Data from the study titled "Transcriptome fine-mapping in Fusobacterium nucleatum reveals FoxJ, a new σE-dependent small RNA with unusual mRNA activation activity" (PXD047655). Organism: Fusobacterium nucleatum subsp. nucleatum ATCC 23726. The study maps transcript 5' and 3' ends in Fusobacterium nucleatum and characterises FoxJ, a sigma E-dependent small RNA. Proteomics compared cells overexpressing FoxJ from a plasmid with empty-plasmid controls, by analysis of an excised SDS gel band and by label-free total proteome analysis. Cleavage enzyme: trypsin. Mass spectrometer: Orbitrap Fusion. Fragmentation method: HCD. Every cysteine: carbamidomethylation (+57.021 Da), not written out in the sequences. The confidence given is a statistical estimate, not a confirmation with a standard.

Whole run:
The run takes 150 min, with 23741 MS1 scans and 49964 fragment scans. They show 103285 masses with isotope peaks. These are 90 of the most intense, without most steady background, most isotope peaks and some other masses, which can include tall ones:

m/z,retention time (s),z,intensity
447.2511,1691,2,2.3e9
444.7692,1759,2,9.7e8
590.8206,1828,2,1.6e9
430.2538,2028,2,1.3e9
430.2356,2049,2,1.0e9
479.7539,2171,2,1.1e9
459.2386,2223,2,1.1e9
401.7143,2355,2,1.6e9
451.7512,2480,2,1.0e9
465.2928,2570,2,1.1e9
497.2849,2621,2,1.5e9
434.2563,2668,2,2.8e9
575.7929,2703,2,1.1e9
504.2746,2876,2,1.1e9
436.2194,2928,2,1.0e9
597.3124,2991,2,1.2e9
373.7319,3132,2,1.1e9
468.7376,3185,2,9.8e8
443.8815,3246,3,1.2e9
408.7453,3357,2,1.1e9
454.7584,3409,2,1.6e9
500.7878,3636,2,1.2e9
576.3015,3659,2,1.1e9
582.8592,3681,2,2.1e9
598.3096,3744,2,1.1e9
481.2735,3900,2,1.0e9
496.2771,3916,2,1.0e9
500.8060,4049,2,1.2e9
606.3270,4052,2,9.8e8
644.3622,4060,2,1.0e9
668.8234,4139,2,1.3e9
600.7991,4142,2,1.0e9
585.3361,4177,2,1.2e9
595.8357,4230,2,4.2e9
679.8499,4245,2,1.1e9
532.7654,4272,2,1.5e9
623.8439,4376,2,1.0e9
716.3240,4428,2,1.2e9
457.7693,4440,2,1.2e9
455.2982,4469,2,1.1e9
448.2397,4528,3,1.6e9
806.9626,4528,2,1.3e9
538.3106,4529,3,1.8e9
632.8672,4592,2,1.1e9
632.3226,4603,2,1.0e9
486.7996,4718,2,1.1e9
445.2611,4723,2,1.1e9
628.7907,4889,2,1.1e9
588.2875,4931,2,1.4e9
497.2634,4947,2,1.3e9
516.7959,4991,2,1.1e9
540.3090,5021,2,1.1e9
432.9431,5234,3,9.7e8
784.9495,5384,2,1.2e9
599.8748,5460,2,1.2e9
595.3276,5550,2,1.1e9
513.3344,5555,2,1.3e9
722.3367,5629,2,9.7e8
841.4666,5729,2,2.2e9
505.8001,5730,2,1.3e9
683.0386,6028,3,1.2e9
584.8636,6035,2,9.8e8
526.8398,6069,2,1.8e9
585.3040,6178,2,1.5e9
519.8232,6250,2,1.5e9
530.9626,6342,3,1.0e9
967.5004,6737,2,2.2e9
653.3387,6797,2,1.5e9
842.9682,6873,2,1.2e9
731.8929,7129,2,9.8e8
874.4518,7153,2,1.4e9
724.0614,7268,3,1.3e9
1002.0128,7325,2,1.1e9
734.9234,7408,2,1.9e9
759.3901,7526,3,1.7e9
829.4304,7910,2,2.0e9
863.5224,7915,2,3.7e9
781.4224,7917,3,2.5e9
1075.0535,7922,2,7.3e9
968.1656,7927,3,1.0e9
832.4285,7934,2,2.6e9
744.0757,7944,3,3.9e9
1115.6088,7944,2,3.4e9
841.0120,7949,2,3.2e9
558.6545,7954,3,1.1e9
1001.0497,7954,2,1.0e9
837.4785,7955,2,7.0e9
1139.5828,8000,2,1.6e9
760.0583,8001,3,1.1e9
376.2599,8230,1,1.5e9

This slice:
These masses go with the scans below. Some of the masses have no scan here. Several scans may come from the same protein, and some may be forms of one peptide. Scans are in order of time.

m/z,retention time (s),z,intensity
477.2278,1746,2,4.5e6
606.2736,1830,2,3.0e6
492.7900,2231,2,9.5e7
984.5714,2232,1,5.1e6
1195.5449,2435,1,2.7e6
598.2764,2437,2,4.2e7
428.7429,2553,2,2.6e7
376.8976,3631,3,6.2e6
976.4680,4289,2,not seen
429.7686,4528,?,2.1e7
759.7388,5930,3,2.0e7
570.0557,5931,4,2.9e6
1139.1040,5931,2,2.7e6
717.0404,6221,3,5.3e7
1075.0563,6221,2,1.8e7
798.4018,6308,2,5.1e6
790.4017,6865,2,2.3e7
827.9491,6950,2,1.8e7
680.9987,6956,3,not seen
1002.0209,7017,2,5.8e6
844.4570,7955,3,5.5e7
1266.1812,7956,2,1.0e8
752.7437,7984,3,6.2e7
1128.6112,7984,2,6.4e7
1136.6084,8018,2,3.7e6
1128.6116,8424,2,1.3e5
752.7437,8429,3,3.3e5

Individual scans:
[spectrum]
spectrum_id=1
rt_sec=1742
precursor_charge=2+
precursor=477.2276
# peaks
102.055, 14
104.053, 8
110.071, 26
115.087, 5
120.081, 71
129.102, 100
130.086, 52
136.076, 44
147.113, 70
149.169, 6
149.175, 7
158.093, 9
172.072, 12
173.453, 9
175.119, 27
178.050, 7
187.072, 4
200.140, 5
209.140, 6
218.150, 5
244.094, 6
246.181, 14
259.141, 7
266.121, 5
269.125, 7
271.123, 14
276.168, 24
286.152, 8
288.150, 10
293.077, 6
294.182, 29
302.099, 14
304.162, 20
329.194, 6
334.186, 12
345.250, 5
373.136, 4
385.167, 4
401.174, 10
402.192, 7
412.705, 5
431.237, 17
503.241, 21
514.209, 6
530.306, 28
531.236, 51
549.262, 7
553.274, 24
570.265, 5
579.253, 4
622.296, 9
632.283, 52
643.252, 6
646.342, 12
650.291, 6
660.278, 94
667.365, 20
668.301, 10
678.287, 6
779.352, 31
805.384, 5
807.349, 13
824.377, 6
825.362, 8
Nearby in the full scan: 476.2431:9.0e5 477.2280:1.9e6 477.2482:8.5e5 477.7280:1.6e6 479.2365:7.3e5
Assigned peaks:
102.055 E immonium
104.053 M immonium
120.081 F immonium
129.102 y1-H2O
130.086 y1-NH3
147.113 y1
266.121 b4(2+)
271.123 b2-NH3
288.150 b2
294.182 y2
373.136 int(NEE)
385.167 b3-NH3
402.192 b3
503.241 a4
514.209 b4-NH3
531.236 b4
632.283 a5
643.252 b5-NH3
660.278 b5
779.352 a6
805.384 y6-NH3
807.349 b6
Putative peptide: MRNEEFK (prob. 99%)
Protein: Putative septation protein SpoVG (spoVG, Q8RH88)

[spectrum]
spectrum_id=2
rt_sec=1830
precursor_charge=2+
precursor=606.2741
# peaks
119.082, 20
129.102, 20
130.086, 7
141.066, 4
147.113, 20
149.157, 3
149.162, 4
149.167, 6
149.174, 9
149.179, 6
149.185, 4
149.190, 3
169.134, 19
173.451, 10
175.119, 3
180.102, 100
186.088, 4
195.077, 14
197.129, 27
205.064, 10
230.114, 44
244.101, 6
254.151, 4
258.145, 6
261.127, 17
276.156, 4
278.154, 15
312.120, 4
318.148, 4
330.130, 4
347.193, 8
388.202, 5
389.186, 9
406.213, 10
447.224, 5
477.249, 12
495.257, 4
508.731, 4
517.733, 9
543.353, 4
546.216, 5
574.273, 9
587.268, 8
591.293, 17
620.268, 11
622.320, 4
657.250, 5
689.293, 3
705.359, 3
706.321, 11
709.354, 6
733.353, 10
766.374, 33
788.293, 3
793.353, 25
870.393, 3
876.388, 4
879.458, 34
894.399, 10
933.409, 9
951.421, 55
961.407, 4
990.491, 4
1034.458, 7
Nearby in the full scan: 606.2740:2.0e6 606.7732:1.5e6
Assigned peaks:
129.102 y1-H2O
130.086 y1-NH3
147.113 y1
197.129 b2-CH4SO
254.151 b3-CH4SO
261.127 b2
278.154 y2
318.148 b3
388.202 y3-H2O
389.186 y3-NH3
406.213 y3
477.249 y4
574.273 p-CH4SO(2+)
591.293 y5
689.293 y6-NH3
706.321 y6
793.353 y7
870.393 b9-CH4SO
876.388 y8-H2O
894.399 y8
933.409 y9-H2O
951.421 y9
1034.458 y10-CH4SO
Putative peptide: LM[Oxidation]GTSDNAQMK (prob. 99%)
Protein: Membrane protein insertase YidC (yidC, Q8RHA4)

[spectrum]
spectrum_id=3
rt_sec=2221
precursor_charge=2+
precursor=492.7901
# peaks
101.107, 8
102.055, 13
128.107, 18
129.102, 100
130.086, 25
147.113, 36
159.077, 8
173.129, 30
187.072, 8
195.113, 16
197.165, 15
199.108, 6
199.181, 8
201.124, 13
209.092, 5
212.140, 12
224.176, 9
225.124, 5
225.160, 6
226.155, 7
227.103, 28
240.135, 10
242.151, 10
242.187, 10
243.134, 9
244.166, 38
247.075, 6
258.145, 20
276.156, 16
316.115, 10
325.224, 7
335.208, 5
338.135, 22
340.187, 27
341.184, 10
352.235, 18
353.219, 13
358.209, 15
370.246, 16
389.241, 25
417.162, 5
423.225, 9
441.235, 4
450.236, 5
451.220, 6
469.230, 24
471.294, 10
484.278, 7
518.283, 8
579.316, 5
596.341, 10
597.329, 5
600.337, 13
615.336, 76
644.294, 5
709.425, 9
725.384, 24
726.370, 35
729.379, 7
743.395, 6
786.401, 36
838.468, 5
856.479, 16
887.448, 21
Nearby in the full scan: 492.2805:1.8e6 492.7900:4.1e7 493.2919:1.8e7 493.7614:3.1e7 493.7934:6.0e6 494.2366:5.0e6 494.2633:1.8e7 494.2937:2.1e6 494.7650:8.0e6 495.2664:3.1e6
Assigned peaks:
101.107 a1
102.055 E immonium
129.102 y1-H2O
130.086 y1-NH3
147.113 y1
199.108 int(PE-CO)
209.092 int(PE-H2O)
224.176 b2-H2O
225.124 int(EL-H2O)
225.160 b2-NH3
227.103 int(PE)
242.151 int(LQ)
242.187 b2
243.134 int(EL)
258.145 y2-H2O
276.156 y2
340.187 int(PEL)
352.235 b3-H2O
353.219 b3-NH3
370.246 b3
389.241 y3
469.230 int(PELE)
484.278 p-NH3(2+)
518.283 y4
579.316 b5-NH3
596.341 b5
597.329 y5-H2O
615.336 y5
709.425 b6
725.384 y6-H2O
726.370 y6-NH3
743.395 y6
838.468 b7
856.479 y7
Putative peptide: KLQPELEK (prob. 99%)
Protein: Membrane protein insertase YidC (yidC, Q8RHA4)
Probably co-isolated: VTGEELNPK (2+, m/z 493.76): b2 201.124, y2 244.166, y3 358.209, y4 471.294, y5 600.337, y6 729.379, y7 786.401, y8 887.448

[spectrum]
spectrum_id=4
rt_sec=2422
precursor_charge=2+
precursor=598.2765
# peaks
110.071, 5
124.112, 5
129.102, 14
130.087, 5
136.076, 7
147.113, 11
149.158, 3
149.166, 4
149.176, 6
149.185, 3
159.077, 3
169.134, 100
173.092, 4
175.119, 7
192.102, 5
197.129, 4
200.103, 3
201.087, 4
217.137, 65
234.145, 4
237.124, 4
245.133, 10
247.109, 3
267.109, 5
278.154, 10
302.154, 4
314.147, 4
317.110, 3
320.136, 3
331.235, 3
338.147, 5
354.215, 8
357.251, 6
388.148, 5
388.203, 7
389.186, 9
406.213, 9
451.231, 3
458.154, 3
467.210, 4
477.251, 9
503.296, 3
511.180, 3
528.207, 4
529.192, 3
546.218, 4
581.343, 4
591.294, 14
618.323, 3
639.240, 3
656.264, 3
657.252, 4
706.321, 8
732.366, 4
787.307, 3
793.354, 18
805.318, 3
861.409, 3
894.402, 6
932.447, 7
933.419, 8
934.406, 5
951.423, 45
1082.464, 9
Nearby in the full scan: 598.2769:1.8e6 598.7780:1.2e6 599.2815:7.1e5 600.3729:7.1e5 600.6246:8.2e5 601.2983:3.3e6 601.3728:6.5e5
Compared with scan 2, this peptide measures about 16.00 Da lighter. Recurring here: that scan's y2, y3, y4, y5, y6, y7, y8 and y9. Moved by the same mass: scan 2's b2 to 245.133, b3 to 302.154.
Assigned peaks:
129.102 y1-H2O
130.087 y1-NH3
147.113 y1
159.077 int(GT)
200.103 int(AQ)
217.137 a2
245.133 b2
278.154 y2
302.154 b3
314.147 int(NAQ)
317.110 int(SDN)
388.148 int(SDNA)
388.203 y3-H2O
389.186 y3-NH3
406.213 y3
467.210 y9-H2O(2+)
477.251 y4
591.294 y5
706.321 y6
793.354 y7
894.402 y8
933.419 y9-H2O
951.423 y9
1082.464 y10
Putative peptide: LMGTSDNAQMK (prob. 99%)
Protein: Membrane protein insertase YidC (yidC, Q8RHA4)

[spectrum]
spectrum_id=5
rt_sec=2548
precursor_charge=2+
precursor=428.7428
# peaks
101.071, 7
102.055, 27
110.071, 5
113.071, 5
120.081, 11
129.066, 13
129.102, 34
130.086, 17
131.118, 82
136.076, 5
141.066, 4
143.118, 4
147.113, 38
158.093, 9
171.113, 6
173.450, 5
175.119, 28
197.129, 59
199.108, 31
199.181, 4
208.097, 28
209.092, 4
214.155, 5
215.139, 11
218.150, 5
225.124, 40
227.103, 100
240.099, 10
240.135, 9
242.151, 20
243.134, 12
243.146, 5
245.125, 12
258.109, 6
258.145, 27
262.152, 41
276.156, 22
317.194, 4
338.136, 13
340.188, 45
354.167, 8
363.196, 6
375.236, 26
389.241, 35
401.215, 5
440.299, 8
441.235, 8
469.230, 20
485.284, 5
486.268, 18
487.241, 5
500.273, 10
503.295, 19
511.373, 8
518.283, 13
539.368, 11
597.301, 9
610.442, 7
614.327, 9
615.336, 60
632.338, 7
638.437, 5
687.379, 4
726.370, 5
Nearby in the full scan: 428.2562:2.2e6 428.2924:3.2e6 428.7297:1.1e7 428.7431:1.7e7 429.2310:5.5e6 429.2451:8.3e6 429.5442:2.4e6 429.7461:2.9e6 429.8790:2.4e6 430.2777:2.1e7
Against scan 3, this peptide measures about 128.09 Da lighter. Shared peaks include that scan's y1, y2, y3, y4 and y5. Shifted by that mass: that scan's b3 to 242.151 (b2 here).
Assigned peaks:
101.071 Q immonium
102.055 E immonium
129.102 y1-H2O
130.086 y1-NH3
147.113 y1
214.155 a2
225.124 b2-NH3
242.151 b2
258.145 y2-H2O
276.156 y2
340.188 int(PEL)
363.196 y6-H2O(2+)
389.241 y3
469.230 int(PELE)
500.273 y4-H2O
518.283 y4
615.336 y5
726.370 y6-NH3
Putative peptide: LQPELEK (prob. 98%)
Protein: Membrane protein insertase YidC (yidC, Q8RHA4)

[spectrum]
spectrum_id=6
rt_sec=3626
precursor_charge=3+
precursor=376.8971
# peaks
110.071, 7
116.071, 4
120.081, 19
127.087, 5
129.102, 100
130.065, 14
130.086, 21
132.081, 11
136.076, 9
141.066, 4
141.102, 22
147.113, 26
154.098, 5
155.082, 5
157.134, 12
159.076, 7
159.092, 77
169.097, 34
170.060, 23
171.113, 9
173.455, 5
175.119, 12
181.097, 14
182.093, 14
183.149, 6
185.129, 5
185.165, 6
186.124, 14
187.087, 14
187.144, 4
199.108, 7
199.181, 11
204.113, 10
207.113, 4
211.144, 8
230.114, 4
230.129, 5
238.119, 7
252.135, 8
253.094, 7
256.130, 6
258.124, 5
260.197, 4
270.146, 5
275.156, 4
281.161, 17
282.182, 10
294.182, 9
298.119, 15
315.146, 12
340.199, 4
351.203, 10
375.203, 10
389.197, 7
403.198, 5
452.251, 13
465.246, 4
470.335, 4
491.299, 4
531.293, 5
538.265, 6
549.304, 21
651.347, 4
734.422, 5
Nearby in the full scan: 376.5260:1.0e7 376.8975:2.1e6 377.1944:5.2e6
Assigned peaks:
120.081 F immonium
129.102 y1-H2O
130.086 y1-NH3
141.102 a2
147.113 y1
169.097 b2
238.119 int(PTG-H2O)
256.130 int(PTG)
275.156 y5(2+)
282.182 b3
294.182 y2
351.203 y3
403.198 int(PTGF)
452.251 y4
531.293 y5-H2O
549.304 y5
734.422 y7
Putative peptide: PALLGKPTGFK (prob. 99%)
Protein: Formate--tetrahydrofolate ligase (fhs, Q8RHF4)

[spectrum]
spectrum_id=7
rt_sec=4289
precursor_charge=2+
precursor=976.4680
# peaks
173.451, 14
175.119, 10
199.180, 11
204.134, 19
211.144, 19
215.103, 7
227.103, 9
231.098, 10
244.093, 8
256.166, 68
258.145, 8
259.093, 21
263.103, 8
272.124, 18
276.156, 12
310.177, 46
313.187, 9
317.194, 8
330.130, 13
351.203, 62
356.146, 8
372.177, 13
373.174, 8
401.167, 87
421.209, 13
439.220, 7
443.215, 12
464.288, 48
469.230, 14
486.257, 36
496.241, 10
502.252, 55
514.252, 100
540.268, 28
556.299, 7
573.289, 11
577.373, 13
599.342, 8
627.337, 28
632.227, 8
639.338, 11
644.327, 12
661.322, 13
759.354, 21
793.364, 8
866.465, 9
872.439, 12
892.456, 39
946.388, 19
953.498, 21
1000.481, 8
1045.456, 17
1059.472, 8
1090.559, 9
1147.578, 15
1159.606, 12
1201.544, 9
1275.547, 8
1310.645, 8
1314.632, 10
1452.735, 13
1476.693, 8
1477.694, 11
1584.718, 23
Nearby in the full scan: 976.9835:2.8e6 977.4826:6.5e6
Assigned peaks: nothing assigned
Putative peptide: unassigned
A peptide near this m/z would explain some peaks: AAIIGGCYGHSNLVTEYK (2+, m/z 976.98): b3 256.166, y2 310.177, y3 439.220, y4 540.268, y5 639.338, y7 866.465, y8 953.498, y9 1090.559, y10 1147.578, b12 1201.544, y11 1310.645, b13 1314.632, y14 1584.718

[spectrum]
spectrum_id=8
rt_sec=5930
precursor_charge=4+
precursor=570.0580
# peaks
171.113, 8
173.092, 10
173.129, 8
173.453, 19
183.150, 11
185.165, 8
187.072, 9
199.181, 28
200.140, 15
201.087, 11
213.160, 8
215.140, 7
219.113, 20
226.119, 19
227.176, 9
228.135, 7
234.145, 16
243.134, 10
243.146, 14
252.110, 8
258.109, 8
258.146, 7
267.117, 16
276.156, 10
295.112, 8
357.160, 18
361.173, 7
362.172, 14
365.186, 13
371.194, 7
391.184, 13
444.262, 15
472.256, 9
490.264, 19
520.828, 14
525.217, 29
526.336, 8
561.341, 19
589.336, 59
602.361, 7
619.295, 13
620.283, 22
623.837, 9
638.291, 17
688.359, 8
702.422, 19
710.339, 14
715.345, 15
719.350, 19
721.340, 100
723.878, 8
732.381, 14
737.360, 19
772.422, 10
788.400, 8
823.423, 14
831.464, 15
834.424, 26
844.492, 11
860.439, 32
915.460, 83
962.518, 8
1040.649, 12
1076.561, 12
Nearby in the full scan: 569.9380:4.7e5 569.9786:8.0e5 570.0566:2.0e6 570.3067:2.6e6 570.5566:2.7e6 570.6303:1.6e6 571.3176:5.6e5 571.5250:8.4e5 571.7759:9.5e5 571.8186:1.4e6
Assigned peaks:
234.145 y2
258.109 int(AEG)
357.160 int(PVC)
361.173 y6(2+)
362.172 int(VFD)
365.186 y3
371.194 int(AEGL)
472.256 b4-H2O
490.264 b4
525.217 y4
561.341 a5
589.336 b5
623.837 y11(2+)
688.359 y12(2+)
702.422 b6
721.340 y6
723.878 y13(2+)
788.400 y14(2+)
831.464 b7
834.424 y7
962.518 y8
1076.561 y9
Putative peptide: KVFDVIEAEGLNKLPVCMSK (prob. 99%)
Protein: Formate--tetrahydrofolate ligase (fhs, Q8RHF4)

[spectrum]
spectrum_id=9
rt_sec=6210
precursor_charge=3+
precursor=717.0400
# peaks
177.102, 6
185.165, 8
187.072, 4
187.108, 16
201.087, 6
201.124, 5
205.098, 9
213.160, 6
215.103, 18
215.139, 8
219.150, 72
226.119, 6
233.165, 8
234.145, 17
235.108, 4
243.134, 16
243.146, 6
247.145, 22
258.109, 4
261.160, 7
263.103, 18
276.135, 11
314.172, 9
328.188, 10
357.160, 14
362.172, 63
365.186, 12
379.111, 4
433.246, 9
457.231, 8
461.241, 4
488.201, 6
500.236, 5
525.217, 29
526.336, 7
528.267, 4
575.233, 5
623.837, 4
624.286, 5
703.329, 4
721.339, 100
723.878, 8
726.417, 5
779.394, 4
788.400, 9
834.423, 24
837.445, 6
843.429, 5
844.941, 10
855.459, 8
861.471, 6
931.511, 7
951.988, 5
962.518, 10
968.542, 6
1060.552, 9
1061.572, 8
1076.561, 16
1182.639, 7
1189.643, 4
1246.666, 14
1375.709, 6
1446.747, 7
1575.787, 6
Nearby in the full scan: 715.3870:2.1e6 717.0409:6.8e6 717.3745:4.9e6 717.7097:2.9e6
Against scan 8, the neutral mass is about 128.10 Da lighter. Recurring here: scan 8's y4, y6, y7, y8, y9, y11(2+), y13(2+) and y14(2+). Moved by the same mass: that scan's b5 to 461.241 (b4 here).
Assigned peaks:
185.165 int(VI-CO)
187.072 int(EG)
187.108 int(DV-CO)
201.087 int(EA)
213.160 int(VI)
215.103 int(DV)
215.139 int(IE-CO)
219.150 a2
234.145 y2
235.108 int(FD-CO)
243.134 int(IE)
243.146 int(NK)
247.145 b2
258.109 int(AEG)
263.103 int(FD)
314.172 int(IEA)
328.188 int(DVI)
357.160 int(PVC)
362.172 b3
365.186 y3
379.111 int(CMS)
433.246 a4
457.231 int(DVIE)
461.241 b4
488.201 int(PVCM)
525.217 y4
575.233 int(PVCMS)
623.837 y11(2+)
624.286 y5
703.329 y6-H2O
721.339 y6
723.878 y13(2+)
779.394 y14-H2O(2+)
788.400 y14(2+)
834.423 y7
844.941 y15(2+)
951.988 y17(2+)
962.518 y8
1076.561 y9
1189.643 y10
1246.666 y11
1375.709 y12
1446.747 y13
1575.787 y14
Putative peptide: VFDVIEAEGLNKLPVCMSK (prob. 99%)
Protein: Formate--tetrahydrofolate ligase (fhs, Q8RHF4)

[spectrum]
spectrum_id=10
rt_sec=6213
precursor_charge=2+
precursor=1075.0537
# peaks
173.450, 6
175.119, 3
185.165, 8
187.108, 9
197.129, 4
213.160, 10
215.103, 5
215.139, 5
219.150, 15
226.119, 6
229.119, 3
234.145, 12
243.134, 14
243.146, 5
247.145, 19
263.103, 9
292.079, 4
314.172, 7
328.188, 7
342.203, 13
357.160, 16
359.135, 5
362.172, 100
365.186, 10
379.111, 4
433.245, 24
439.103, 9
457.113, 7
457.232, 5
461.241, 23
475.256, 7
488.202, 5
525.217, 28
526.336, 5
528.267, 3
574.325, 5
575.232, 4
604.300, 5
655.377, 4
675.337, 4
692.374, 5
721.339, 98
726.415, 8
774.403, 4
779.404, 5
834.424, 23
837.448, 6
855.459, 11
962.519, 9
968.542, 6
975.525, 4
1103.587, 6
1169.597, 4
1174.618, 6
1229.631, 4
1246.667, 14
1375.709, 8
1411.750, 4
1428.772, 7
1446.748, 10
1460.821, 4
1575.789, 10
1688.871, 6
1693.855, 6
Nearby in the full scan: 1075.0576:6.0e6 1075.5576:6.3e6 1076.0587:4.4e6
Same neutral mass as scan 9, in a different charge state and at about the same time. Recurring here: scan 9's y4, y6, y7, y8, y11, y12, y13 and y14.
Assigned peaks:
185.165 int(VI-CO)
187.108 int(DV-CO)
197.129 int(PV)
213.160 int(VI)
215.103 int(DV)
215.139 int(IE-CO)
219.150 a2
234.145 y2
243.134 int(IE)
243.146 int(NK)
247.145 b2
263.103 int(FD)
292.079 int(CM)
314.172 int(IEA)
328.188 int(DVI)
342.203 int(VIE)
357.160 int(PVC)
362.172 b3
365.186 y3
379.111 int(CMS)
433.245 a4
457.232 int(DVIE)
461.241 b4
475.256 int(FDVI)
488.202 int(PVCM)
525.217 y4
574.325 b5
575.232 int(PVCMS)
721.339 y6
774.403 b7
834.424 y7
962.519 y8
1229.631 y11-NH3
1246.667 y11
1375.709 y12
1411.750 b13-NH3
1428.772 b13
1446.748 y13
1575.789 y14
1688.871 y15
Putative peptide: VFDVIEAEGLNKLPVCMSK (prob. 99%)
Protein: Formate--tetrahydrofolate ligase (fhs, Q8RHF4)

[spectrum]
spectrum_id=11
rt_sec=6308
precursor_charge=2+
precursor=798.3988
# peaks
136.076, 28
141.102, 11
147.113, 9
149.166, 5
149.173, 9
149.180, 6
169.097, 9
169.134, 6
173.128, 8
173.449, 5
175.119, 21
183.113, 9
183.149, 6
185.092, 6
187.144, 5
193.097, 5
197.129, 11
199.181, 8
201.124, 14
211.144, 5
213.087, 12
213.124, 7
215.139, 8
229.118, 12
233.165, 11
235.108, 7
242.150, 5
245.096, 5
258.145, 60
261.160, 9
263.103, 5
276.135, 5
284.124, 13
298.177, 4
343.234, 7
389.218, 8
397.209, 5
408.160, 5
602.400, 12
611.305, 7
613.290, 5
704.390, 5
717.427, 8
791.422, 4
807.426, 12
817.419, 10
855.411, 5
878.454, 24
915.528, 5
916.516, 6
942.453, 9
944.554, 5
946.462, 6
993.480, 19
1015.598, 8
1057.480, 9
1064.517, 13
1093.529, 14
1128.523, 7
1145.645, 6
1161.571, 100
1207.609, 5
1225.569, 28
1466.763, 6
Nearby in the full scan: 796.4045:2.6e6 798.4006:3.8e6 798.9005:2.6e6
Assigned peaks:
175.119 y1
258.145 b3
284.124 int(PAD)
397.209 int(IPAD)
613.290 y10(2+)
704.390 y5-CH4SO
791.422 y6-CH4SO
878.454 y7-CH4SO
942.453 y7
993.480 y8-CH4SO
1057.480 y8
1064.517 y9-CH4SO
1128.523 y9
1161.571 y10-CH4SO
1225.569 y10
Putative peptide: SGIIPADSSFLWM[Oxidation]R (prob. 98%)
Protein: Membrane protein insertase YidC (yidC, Q8RHA4)

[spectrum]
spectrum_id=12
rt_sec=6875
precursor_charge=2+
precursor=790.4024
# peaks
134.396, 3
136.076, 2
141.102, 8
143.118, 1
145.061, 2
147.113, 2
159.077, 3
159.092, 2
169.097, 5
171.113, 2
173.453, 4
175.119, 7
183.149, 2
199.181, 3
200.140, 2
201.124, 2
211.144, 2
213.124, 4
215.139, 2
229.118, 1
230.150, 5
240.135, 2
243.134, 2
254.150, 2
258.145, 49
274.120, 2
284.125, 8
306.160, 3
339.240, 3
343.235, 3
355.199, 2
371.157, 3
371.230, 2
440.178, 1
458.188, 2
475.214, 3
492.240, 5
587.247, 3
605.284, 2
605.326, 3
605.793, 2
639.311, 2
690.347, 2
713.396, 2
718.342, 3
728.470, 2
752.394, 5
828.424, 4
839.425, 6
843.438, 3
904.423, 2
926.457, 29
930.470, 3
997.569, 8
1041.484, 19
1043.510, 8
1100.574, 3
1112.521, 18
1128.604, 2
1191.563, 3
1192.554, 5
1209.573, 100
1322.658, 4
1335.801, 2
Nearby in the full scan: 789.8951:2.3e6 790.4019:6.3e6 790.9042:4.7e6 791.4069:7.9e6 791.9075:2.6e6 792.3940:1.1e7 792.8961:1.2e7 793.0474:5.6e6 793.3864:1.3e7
Compared with scan 11, the neutral mass is about 15.99 Da lighter. Shared peaks include scan 11's b3 and y1. Shifted by that mass, divided by the ion's charge: that scan's y7 to 926.457, y8 to 1041.484, y9 to 1112.521, y10 to 1209.573, y10(2+) to 605.284.
Assigned peaks:
141.102 int(PA-CO)
143.118 int(GI-CO)
145.061 b2
159.092 W immonium
169.097 int(PA)
171.113 int(GI)
175.119 y1
183.149 int(IP-CO)
211.144 int(IP)
230.150 a3
240.135 b3-H2O
258.145 b3
284.125 int(PAD)
306.160 y2
343.235 a4
371.157 int(PADS)
371.230 b4
458.188 int(PADSS)
475.214 y3-NH3
492.240 y3
605.284 y10(2+)
605.326 y4
752.394 y5
839.425 y6
926.457 y7
1041.484 y8
1112.521 y9
1191.563 y10-H2O
1192.554 y10-NH3
1209.573 y10
1322.658 y11
Putative peptide: SGIIPADSSFLWMR (prob. 99%)
Protein: Membrane protein insertase YidC (yidC, Q8RHA4)

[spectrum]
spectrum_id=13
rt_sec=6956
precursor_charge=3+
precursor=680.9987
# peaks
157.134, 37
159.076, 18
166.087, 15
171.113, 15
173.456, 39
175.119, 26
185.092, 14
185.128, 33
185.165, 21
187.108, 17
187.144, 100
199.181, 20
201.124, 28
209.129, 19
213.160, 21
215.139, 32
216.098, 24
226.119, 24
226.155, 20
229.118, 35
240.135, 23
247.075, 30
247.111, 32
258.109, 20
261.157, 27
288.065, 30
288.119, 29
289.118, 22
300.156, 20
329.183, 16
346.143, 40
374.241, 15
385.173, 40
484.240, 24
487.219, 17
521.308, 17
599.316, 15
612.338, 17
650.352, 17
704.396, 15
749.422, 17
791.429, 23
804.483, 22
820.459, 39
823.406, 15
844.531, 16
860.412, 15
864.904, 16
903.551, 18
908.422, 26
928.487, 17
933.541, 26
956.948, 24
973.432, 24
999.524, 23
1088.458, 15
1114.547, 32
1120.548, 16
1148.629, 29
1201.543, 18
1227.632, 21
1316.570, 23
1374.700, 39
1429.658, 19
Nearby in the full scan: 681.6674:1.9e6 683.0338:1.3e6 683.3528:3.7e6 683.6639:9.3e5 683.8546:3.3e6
Assigned peaks:
166.087 y1
209.129 b2-NH3
226.155 b2
612.338 b6
973.432 y9
1088.458 y10
1201.543 y11
1316.570 y12
1429.658 y13
Putative peptide: KPSAEVIDIDENGVISGLF, carrying a calcium ion in place of two protons (+37.947 Da) at an undetermined site (prob. 40%)
Protein: Formate--tetrahydrofolate ligase (fhs, Q8RHF4), if the peptide is right

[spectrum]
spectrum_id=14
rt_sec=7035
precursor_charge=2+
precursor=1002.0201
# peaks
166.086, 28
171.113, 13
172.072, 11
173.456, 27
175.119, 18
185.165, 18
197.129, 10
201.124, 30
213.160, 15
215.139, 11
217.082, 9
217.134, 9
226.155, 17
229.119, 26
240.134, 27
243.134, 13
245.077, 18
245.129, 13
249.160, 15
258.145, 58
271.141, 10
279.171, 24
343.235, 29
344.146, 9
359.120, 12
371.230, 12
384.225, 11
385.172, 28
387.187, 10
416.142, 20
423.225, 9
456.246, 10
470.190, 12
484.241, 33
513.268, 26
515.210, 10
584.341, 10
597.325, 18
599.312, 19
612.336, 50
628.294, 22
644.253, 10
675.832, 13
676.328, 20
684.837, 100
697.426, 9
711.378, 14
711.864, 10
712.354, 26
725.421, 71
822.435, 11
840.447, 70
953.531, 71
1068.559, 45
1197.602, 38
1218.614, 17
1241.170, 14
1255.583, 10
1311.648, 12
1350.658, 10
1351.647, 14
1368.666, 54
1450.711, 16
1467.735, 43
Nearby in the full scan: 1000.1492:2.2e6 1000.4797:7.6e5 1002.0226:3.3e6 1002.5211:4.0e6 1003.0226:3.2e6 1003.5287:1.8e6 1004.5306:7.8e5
Assigned peaks:
166.086 y1
171.113 int(GL)
172.072 int(NG)
185.165 int(VI-CO)
201.124 int(IS)
213.160 int(VI)
217.082 int(DE-CO)
226.155 b2
229.119 int(EV)
240.134 int(ISG-H2O)
245.077 int(DE)
258.145 int(ISG)
271.141 int(NGV)
279.171 y2
344.146 int(DID)
359.120 int(DEN)
371.230 int(ISGL)
384.225 b4
385.172 int(PSAE)
387.187 int(SAEV)
416.142 int(DENG)
423.225 y4
484.241 int(PSAEV)
513.268 b5
584.341 a6
597.325 int(PSAEVI)
612.336 b6
675.832 b13-H2O(2+)
676.328 b13-NH3(2+)
684.837 b13(2+)
697.426 a7
725.421 b7
822.435 b8-H2O
840.447 b8
953.531 b9
1068.559 b10
1197.602 b11
1311.648 b12
1350.658 b13-H2O
1351.647 b13-NH3
1368.666 b13
1450.711 b14-NH3
1467.735 b14
Putative peptide: KPSAEVIDIDENGVISGLF (prob. 99%)
Protein: Formate--tetrahydrofolate ligase (fhs, Q8RHF4)

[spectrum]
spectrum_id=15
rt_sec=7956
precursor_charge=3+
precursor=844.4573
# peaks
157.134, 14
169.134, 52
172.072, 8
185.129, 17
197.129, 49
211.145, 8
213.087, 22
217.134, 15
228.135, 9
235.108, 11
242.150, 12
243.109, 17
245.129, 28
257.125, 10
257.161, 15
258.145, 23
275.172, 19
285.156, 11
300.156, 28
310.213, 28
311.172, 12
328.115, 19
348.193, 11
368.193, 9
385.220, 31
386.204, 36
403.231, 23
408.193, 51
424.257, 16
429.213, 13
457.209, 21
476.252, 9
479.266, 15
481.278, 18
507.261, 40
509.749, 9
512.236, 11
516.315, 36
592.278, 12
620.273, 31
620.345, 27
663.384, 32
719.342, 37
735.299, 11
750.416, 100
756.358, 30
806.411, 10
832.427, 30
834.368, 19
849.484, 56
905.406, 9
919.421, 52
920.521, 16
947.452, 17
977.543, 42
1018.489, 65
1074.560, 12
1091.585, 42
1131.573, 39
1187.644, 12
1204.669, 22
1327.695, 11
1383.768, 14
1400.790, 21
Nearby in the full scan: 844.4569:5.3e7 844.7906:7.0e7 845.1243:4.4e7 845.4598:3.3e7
Assigned peaks:
157.134 a2
169.134 int(PV-CO)
172.072 int(NG)
185.129 b2
197.129 int(PV)
211.145 int(LP)
213.087 int(DP)
217.134 int(PF-CO)
228.135 int(LN)
235.108 int(SF)
242.150 int(LQ)
243.109 int(NGA)
245.129 int(PF)
257.125 int(QQ)
257.161 y2-H2O
258.145 y2-NH3
275.172 y2
285.156 int(LNG)
300.156 b3
310.213 int(VLP)
328.115 int(DPD)
348.193 int(SFL)
385.220 y3-H2O
386.204 y3-NH3
403.231 y3
408.193 int(PFY)
424.257 int(PVLN)
457.209 int(PDPF)
476.252 int(SFLQ)
481.278 int(PVLNG)
507.261 int(PFYV)
512.236 b5
516.315 y4
620.273 int(PDPFY)
620.345 int(PFYVL)
663.384 y5
719.342 int(PDPFYV)
750.416 y6
756.358 b7
849.484 y7
919.421 b8
920.521 y8
977.543 y9
1018.489 b9
1074.560 y10-NH3
1091.585 y10
1131.573 b10
1187.644 y11-NH3
1204.669 y11
1327.695 b12
1383.768 y13-NH3
1400.790 y13
Putative peptide: LADPDPFYVLPVLNGAVSFLQQK (prob. 99%)
Protein: Membrane protein insertase YidC (yidC, Q8RHA4)

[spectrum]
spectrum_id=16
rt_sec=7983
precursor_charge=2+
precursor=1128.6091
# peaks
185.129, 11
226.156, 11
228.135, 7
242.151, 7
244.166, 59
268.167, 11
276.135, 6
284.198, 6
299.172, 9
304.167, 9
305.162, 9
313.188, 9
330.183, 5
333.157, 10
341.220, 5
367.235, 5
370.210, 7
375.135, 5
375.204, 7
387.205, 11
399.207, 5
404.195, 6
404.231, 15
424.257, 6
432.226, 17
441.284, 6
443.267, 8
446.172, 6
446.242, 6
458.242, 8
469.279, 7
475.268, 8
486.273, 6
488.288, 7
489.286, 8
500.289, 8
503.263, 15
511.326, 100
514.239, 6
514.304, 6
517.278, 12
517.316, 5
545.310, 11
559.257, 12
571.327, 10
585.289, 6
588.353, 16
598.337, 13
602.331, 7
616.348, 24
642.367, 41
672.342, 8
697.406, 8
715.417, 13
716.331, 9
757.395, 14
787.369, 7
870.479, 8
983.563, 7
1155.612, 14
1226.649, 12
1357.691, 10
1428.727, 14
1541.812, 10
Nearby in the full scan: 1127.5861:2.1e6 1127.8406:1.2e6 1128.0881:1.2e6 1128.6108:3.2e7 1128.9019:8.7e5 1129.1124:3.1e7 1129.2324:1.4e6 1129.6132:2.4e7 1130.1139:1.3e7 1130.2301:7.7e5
Assigned peaks:
185.129 b2
226.156 y2-H2O
228.135 int(AVG)
244.166 y2
268.167 int(PGL)
276.135 int(AGF)
284.198 b3
299.172 int(AVGA)
304.167 int(GFV)
333.157 int(GAGF)
341.220 b4
375.135 int(MAGD)
375.204 int(AGFV)
387.205 int(IAMA)
399.207 int(MPGL)
441.284 a6
469.279 b6
511.326 y5
588.353 a7
598.337 b7-H2O
616.348 b7
642.367 y6
697.406 b8-H2O
715.417 b8
757.395 y7
870.479 y8
983.563 y9
1155.612 y11
1226.649 y12
1357.691 y13
1428.727 y14
1541.812 y15
Putative peptide: LAVGAGFVIAMAGDIIDMPGLPK (prob. 99%)
Protein: Formate--tetrahydrofolate ligase (fhs, Q8RHF4)

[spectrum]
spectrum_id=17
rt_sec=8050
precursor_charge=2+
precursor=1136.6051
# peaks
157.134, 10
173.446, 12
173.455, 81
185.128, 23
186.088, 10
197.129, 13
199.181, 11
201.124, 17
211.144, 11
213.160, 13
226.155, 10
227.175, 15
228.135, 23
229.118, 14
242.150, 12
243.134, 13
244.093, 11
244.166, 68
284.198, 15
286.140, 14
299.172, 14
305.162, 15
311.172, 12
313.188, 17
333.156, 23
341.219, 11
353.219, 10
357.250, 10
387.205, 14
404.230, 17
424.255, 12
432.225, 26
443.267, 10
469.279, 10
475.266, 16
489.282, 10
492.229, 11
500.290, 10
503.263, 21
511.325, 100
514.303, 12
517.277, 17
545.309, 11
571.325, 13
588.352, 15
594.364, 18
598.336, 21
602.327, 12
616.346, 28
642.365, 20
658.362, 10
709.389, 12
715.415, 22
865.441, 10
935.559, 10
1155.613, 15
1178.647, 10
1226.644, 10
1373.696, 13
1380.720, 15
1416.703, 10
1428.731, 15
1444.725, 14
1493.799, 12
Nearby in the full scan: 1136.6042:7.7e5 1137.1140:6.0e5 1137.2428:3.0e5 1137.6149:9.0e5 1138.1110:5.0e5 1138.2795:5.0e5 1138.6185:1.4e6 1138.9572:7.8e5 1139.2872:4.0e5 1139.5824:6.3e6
Compared with scan 16, the neutral mass is about 15.99 Da heavier. Shared peaks include that scan's b6, b7, b8, y2, y5, y6, y11 and y12. Shifted by that mass: scan 16's y14 to 1444.725.
Assigned peaks:
157.134 a2
185.128 b2
186.088 int(GAG)
226.155 y2-H2O
228.135 int(AVG)
244.093 int(AGD)
244.166 y2
284.198 b3
286.140 int(GDI)
299.172 int(AVGA)
333.156 int(GAGF)
341.219 b4
357.250 y3
469.279 b6
511.325 y5
588.352 a7
598.336 b7-H2O
616.346 b7
642.365 y6
715.415 b8
1155.613 y11
1226.644 y12
1380.720 y14-CH4SO
1444.725 y14
1493.799 y15-CH4SO
Putative peptide: LAVGAGFVIAM[Oxidation]AGDIIDMPGLPK (prob. 99%)
Protein: Formate--tetrahydrofolate ligase (fhs, Q8RHF4)

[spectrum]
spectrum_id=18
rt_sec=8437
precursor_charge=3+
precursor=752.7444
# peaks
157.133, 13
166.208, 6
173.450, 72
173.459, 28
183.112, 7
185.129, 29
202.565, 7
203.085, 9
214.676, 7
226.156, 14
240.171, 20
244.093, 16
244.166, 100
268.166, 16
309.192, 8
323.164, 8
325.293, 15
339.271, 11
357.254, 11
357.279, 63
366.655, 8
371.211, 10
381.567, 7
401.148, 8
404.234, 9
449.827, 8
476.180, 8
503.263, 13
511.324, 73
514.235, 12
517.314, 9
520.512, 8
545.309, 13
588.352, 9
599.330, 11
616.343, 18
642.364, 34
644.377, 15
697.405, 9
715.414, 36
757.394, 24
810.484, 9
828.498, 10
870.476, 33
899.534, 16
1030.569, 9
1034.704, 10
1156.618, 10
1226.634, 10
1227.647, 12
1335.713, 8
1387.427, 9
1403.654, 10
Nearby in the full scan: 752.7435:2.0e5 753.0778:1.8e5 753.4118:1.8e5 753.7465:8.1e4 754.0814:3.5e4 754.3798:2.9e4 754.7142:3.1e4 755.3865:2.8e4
Same neutral mass as scan 16, at another charge, but 8 min later. Recurring here: that scan's b2, b7, b8, y2, y5, y6, y7 and y8.
Assigned peaks:
157.133 a2
185.129 b2
203.085 int(AM)
226.156 y2-H2O
244.093 int(AGD)
244.166 y2
268.166 int(PGL)
401.148 int(DMPG)
511.324 y5
588.352 a7
616.343 b7
642.364 y6
697.405 b8-H2O
715.414 b8
757.394 y7
810.484 b9-H2O
828.498 b9
870.476 y8
899.534 b10
1030.569 b11
Putative peptide: LAVGAGFVIAMAGDIIDMPGLPK (prob. 99%)
Protein: Formate--tetrahydrofolate ligase (fhs, Q8RHF4)

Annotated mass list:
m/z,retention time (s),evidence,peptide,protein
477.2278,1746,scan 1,MRNEEFK,spoVG
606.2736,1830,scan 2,LM[Oxidation]GTSDNAQMK,yidC
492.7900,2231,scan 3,KLQPELEK,yidC
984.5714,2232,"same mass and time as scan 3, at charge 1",KLQPELEK,yidC
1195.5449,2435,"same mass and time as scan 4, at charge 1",LMGTSDNAQMK,yidC
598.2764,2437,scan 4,LMGTSDNAQMK,yidC
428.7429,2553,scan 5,LQPELEK,yidC
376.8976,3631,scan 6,PALLGKPTGFK,fhs
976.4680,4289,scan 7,unassigned,-
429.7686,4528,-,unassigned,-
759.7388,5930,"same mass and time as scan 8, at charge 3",KVFDVIEAEGLNKLPVCMSK,fhs
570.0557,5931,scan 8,KVFDVIEAEGLNKLPVCMSK,fhs
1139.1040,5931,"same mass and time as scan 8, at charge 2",KVFDVIEAEGLNKLPVCMSK,fhs
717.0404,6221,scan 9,VFDVIEAEGLNKLPVCMSK,fhs
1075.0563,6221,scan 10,VFDVIEAEGLNKLPVCMSK,fhs
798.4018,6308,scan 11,SGIIPADSSFLWM[Oxidation]R,yidC
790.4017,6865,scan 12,SGIIPADSSFLWMR,yidC
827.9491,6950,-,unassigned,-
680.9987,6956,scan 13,"KPSAEVIDIDENGVISGLF and a calcium ion in place of two protons (+37.947 Da), position not fixed by the fragments (only a guess)","fhs, if the peptide is right"
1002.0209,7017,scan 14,KPSAEVIDIDENGVISGLF,fhs
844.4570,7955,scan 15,LADPDPFYVLPVLNGAVSFLQQK,yidC
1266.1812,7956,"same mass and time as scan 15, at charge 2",LADPDPFYVLPVLNGAVSFLQQK,yidC
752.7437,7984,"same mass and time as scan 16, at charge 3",LAVGAGFVIAMAGDIIDMPGLPK,fhs
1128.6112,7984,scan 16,LAVGAGFVIAMAGDIIDMPGLPK,fhs
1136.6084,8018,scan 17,LAVGAGFVIAM[Oxidation]AGDIIDMPGLPK,fhs
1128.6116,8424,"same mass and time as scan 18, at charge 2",LAVGAGFVIAMAGDIIDMPGLPK,fhs
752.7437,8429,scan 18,LAVGAGFVIAMAGDIIDMPGLPK,fhs

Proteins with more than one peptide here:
- Scans 2, 3, 4, 5, 11, 12 and 15: 5 peptides of Membrane protein insertase YidC (yidC, Q8RHA4). These scans cover residues 57-64 and 114-161 of its 205 residues.
- Scans 6, 8, 9, 10, 14, 16, 17 and 18: 5 peptides of Formate--tetrahydrofolate ligase (fhs, Q8RHF4). These scans cover residues 457-476, 485-495 and 503-544 of its 544 residues. Scan 13 may belong here too.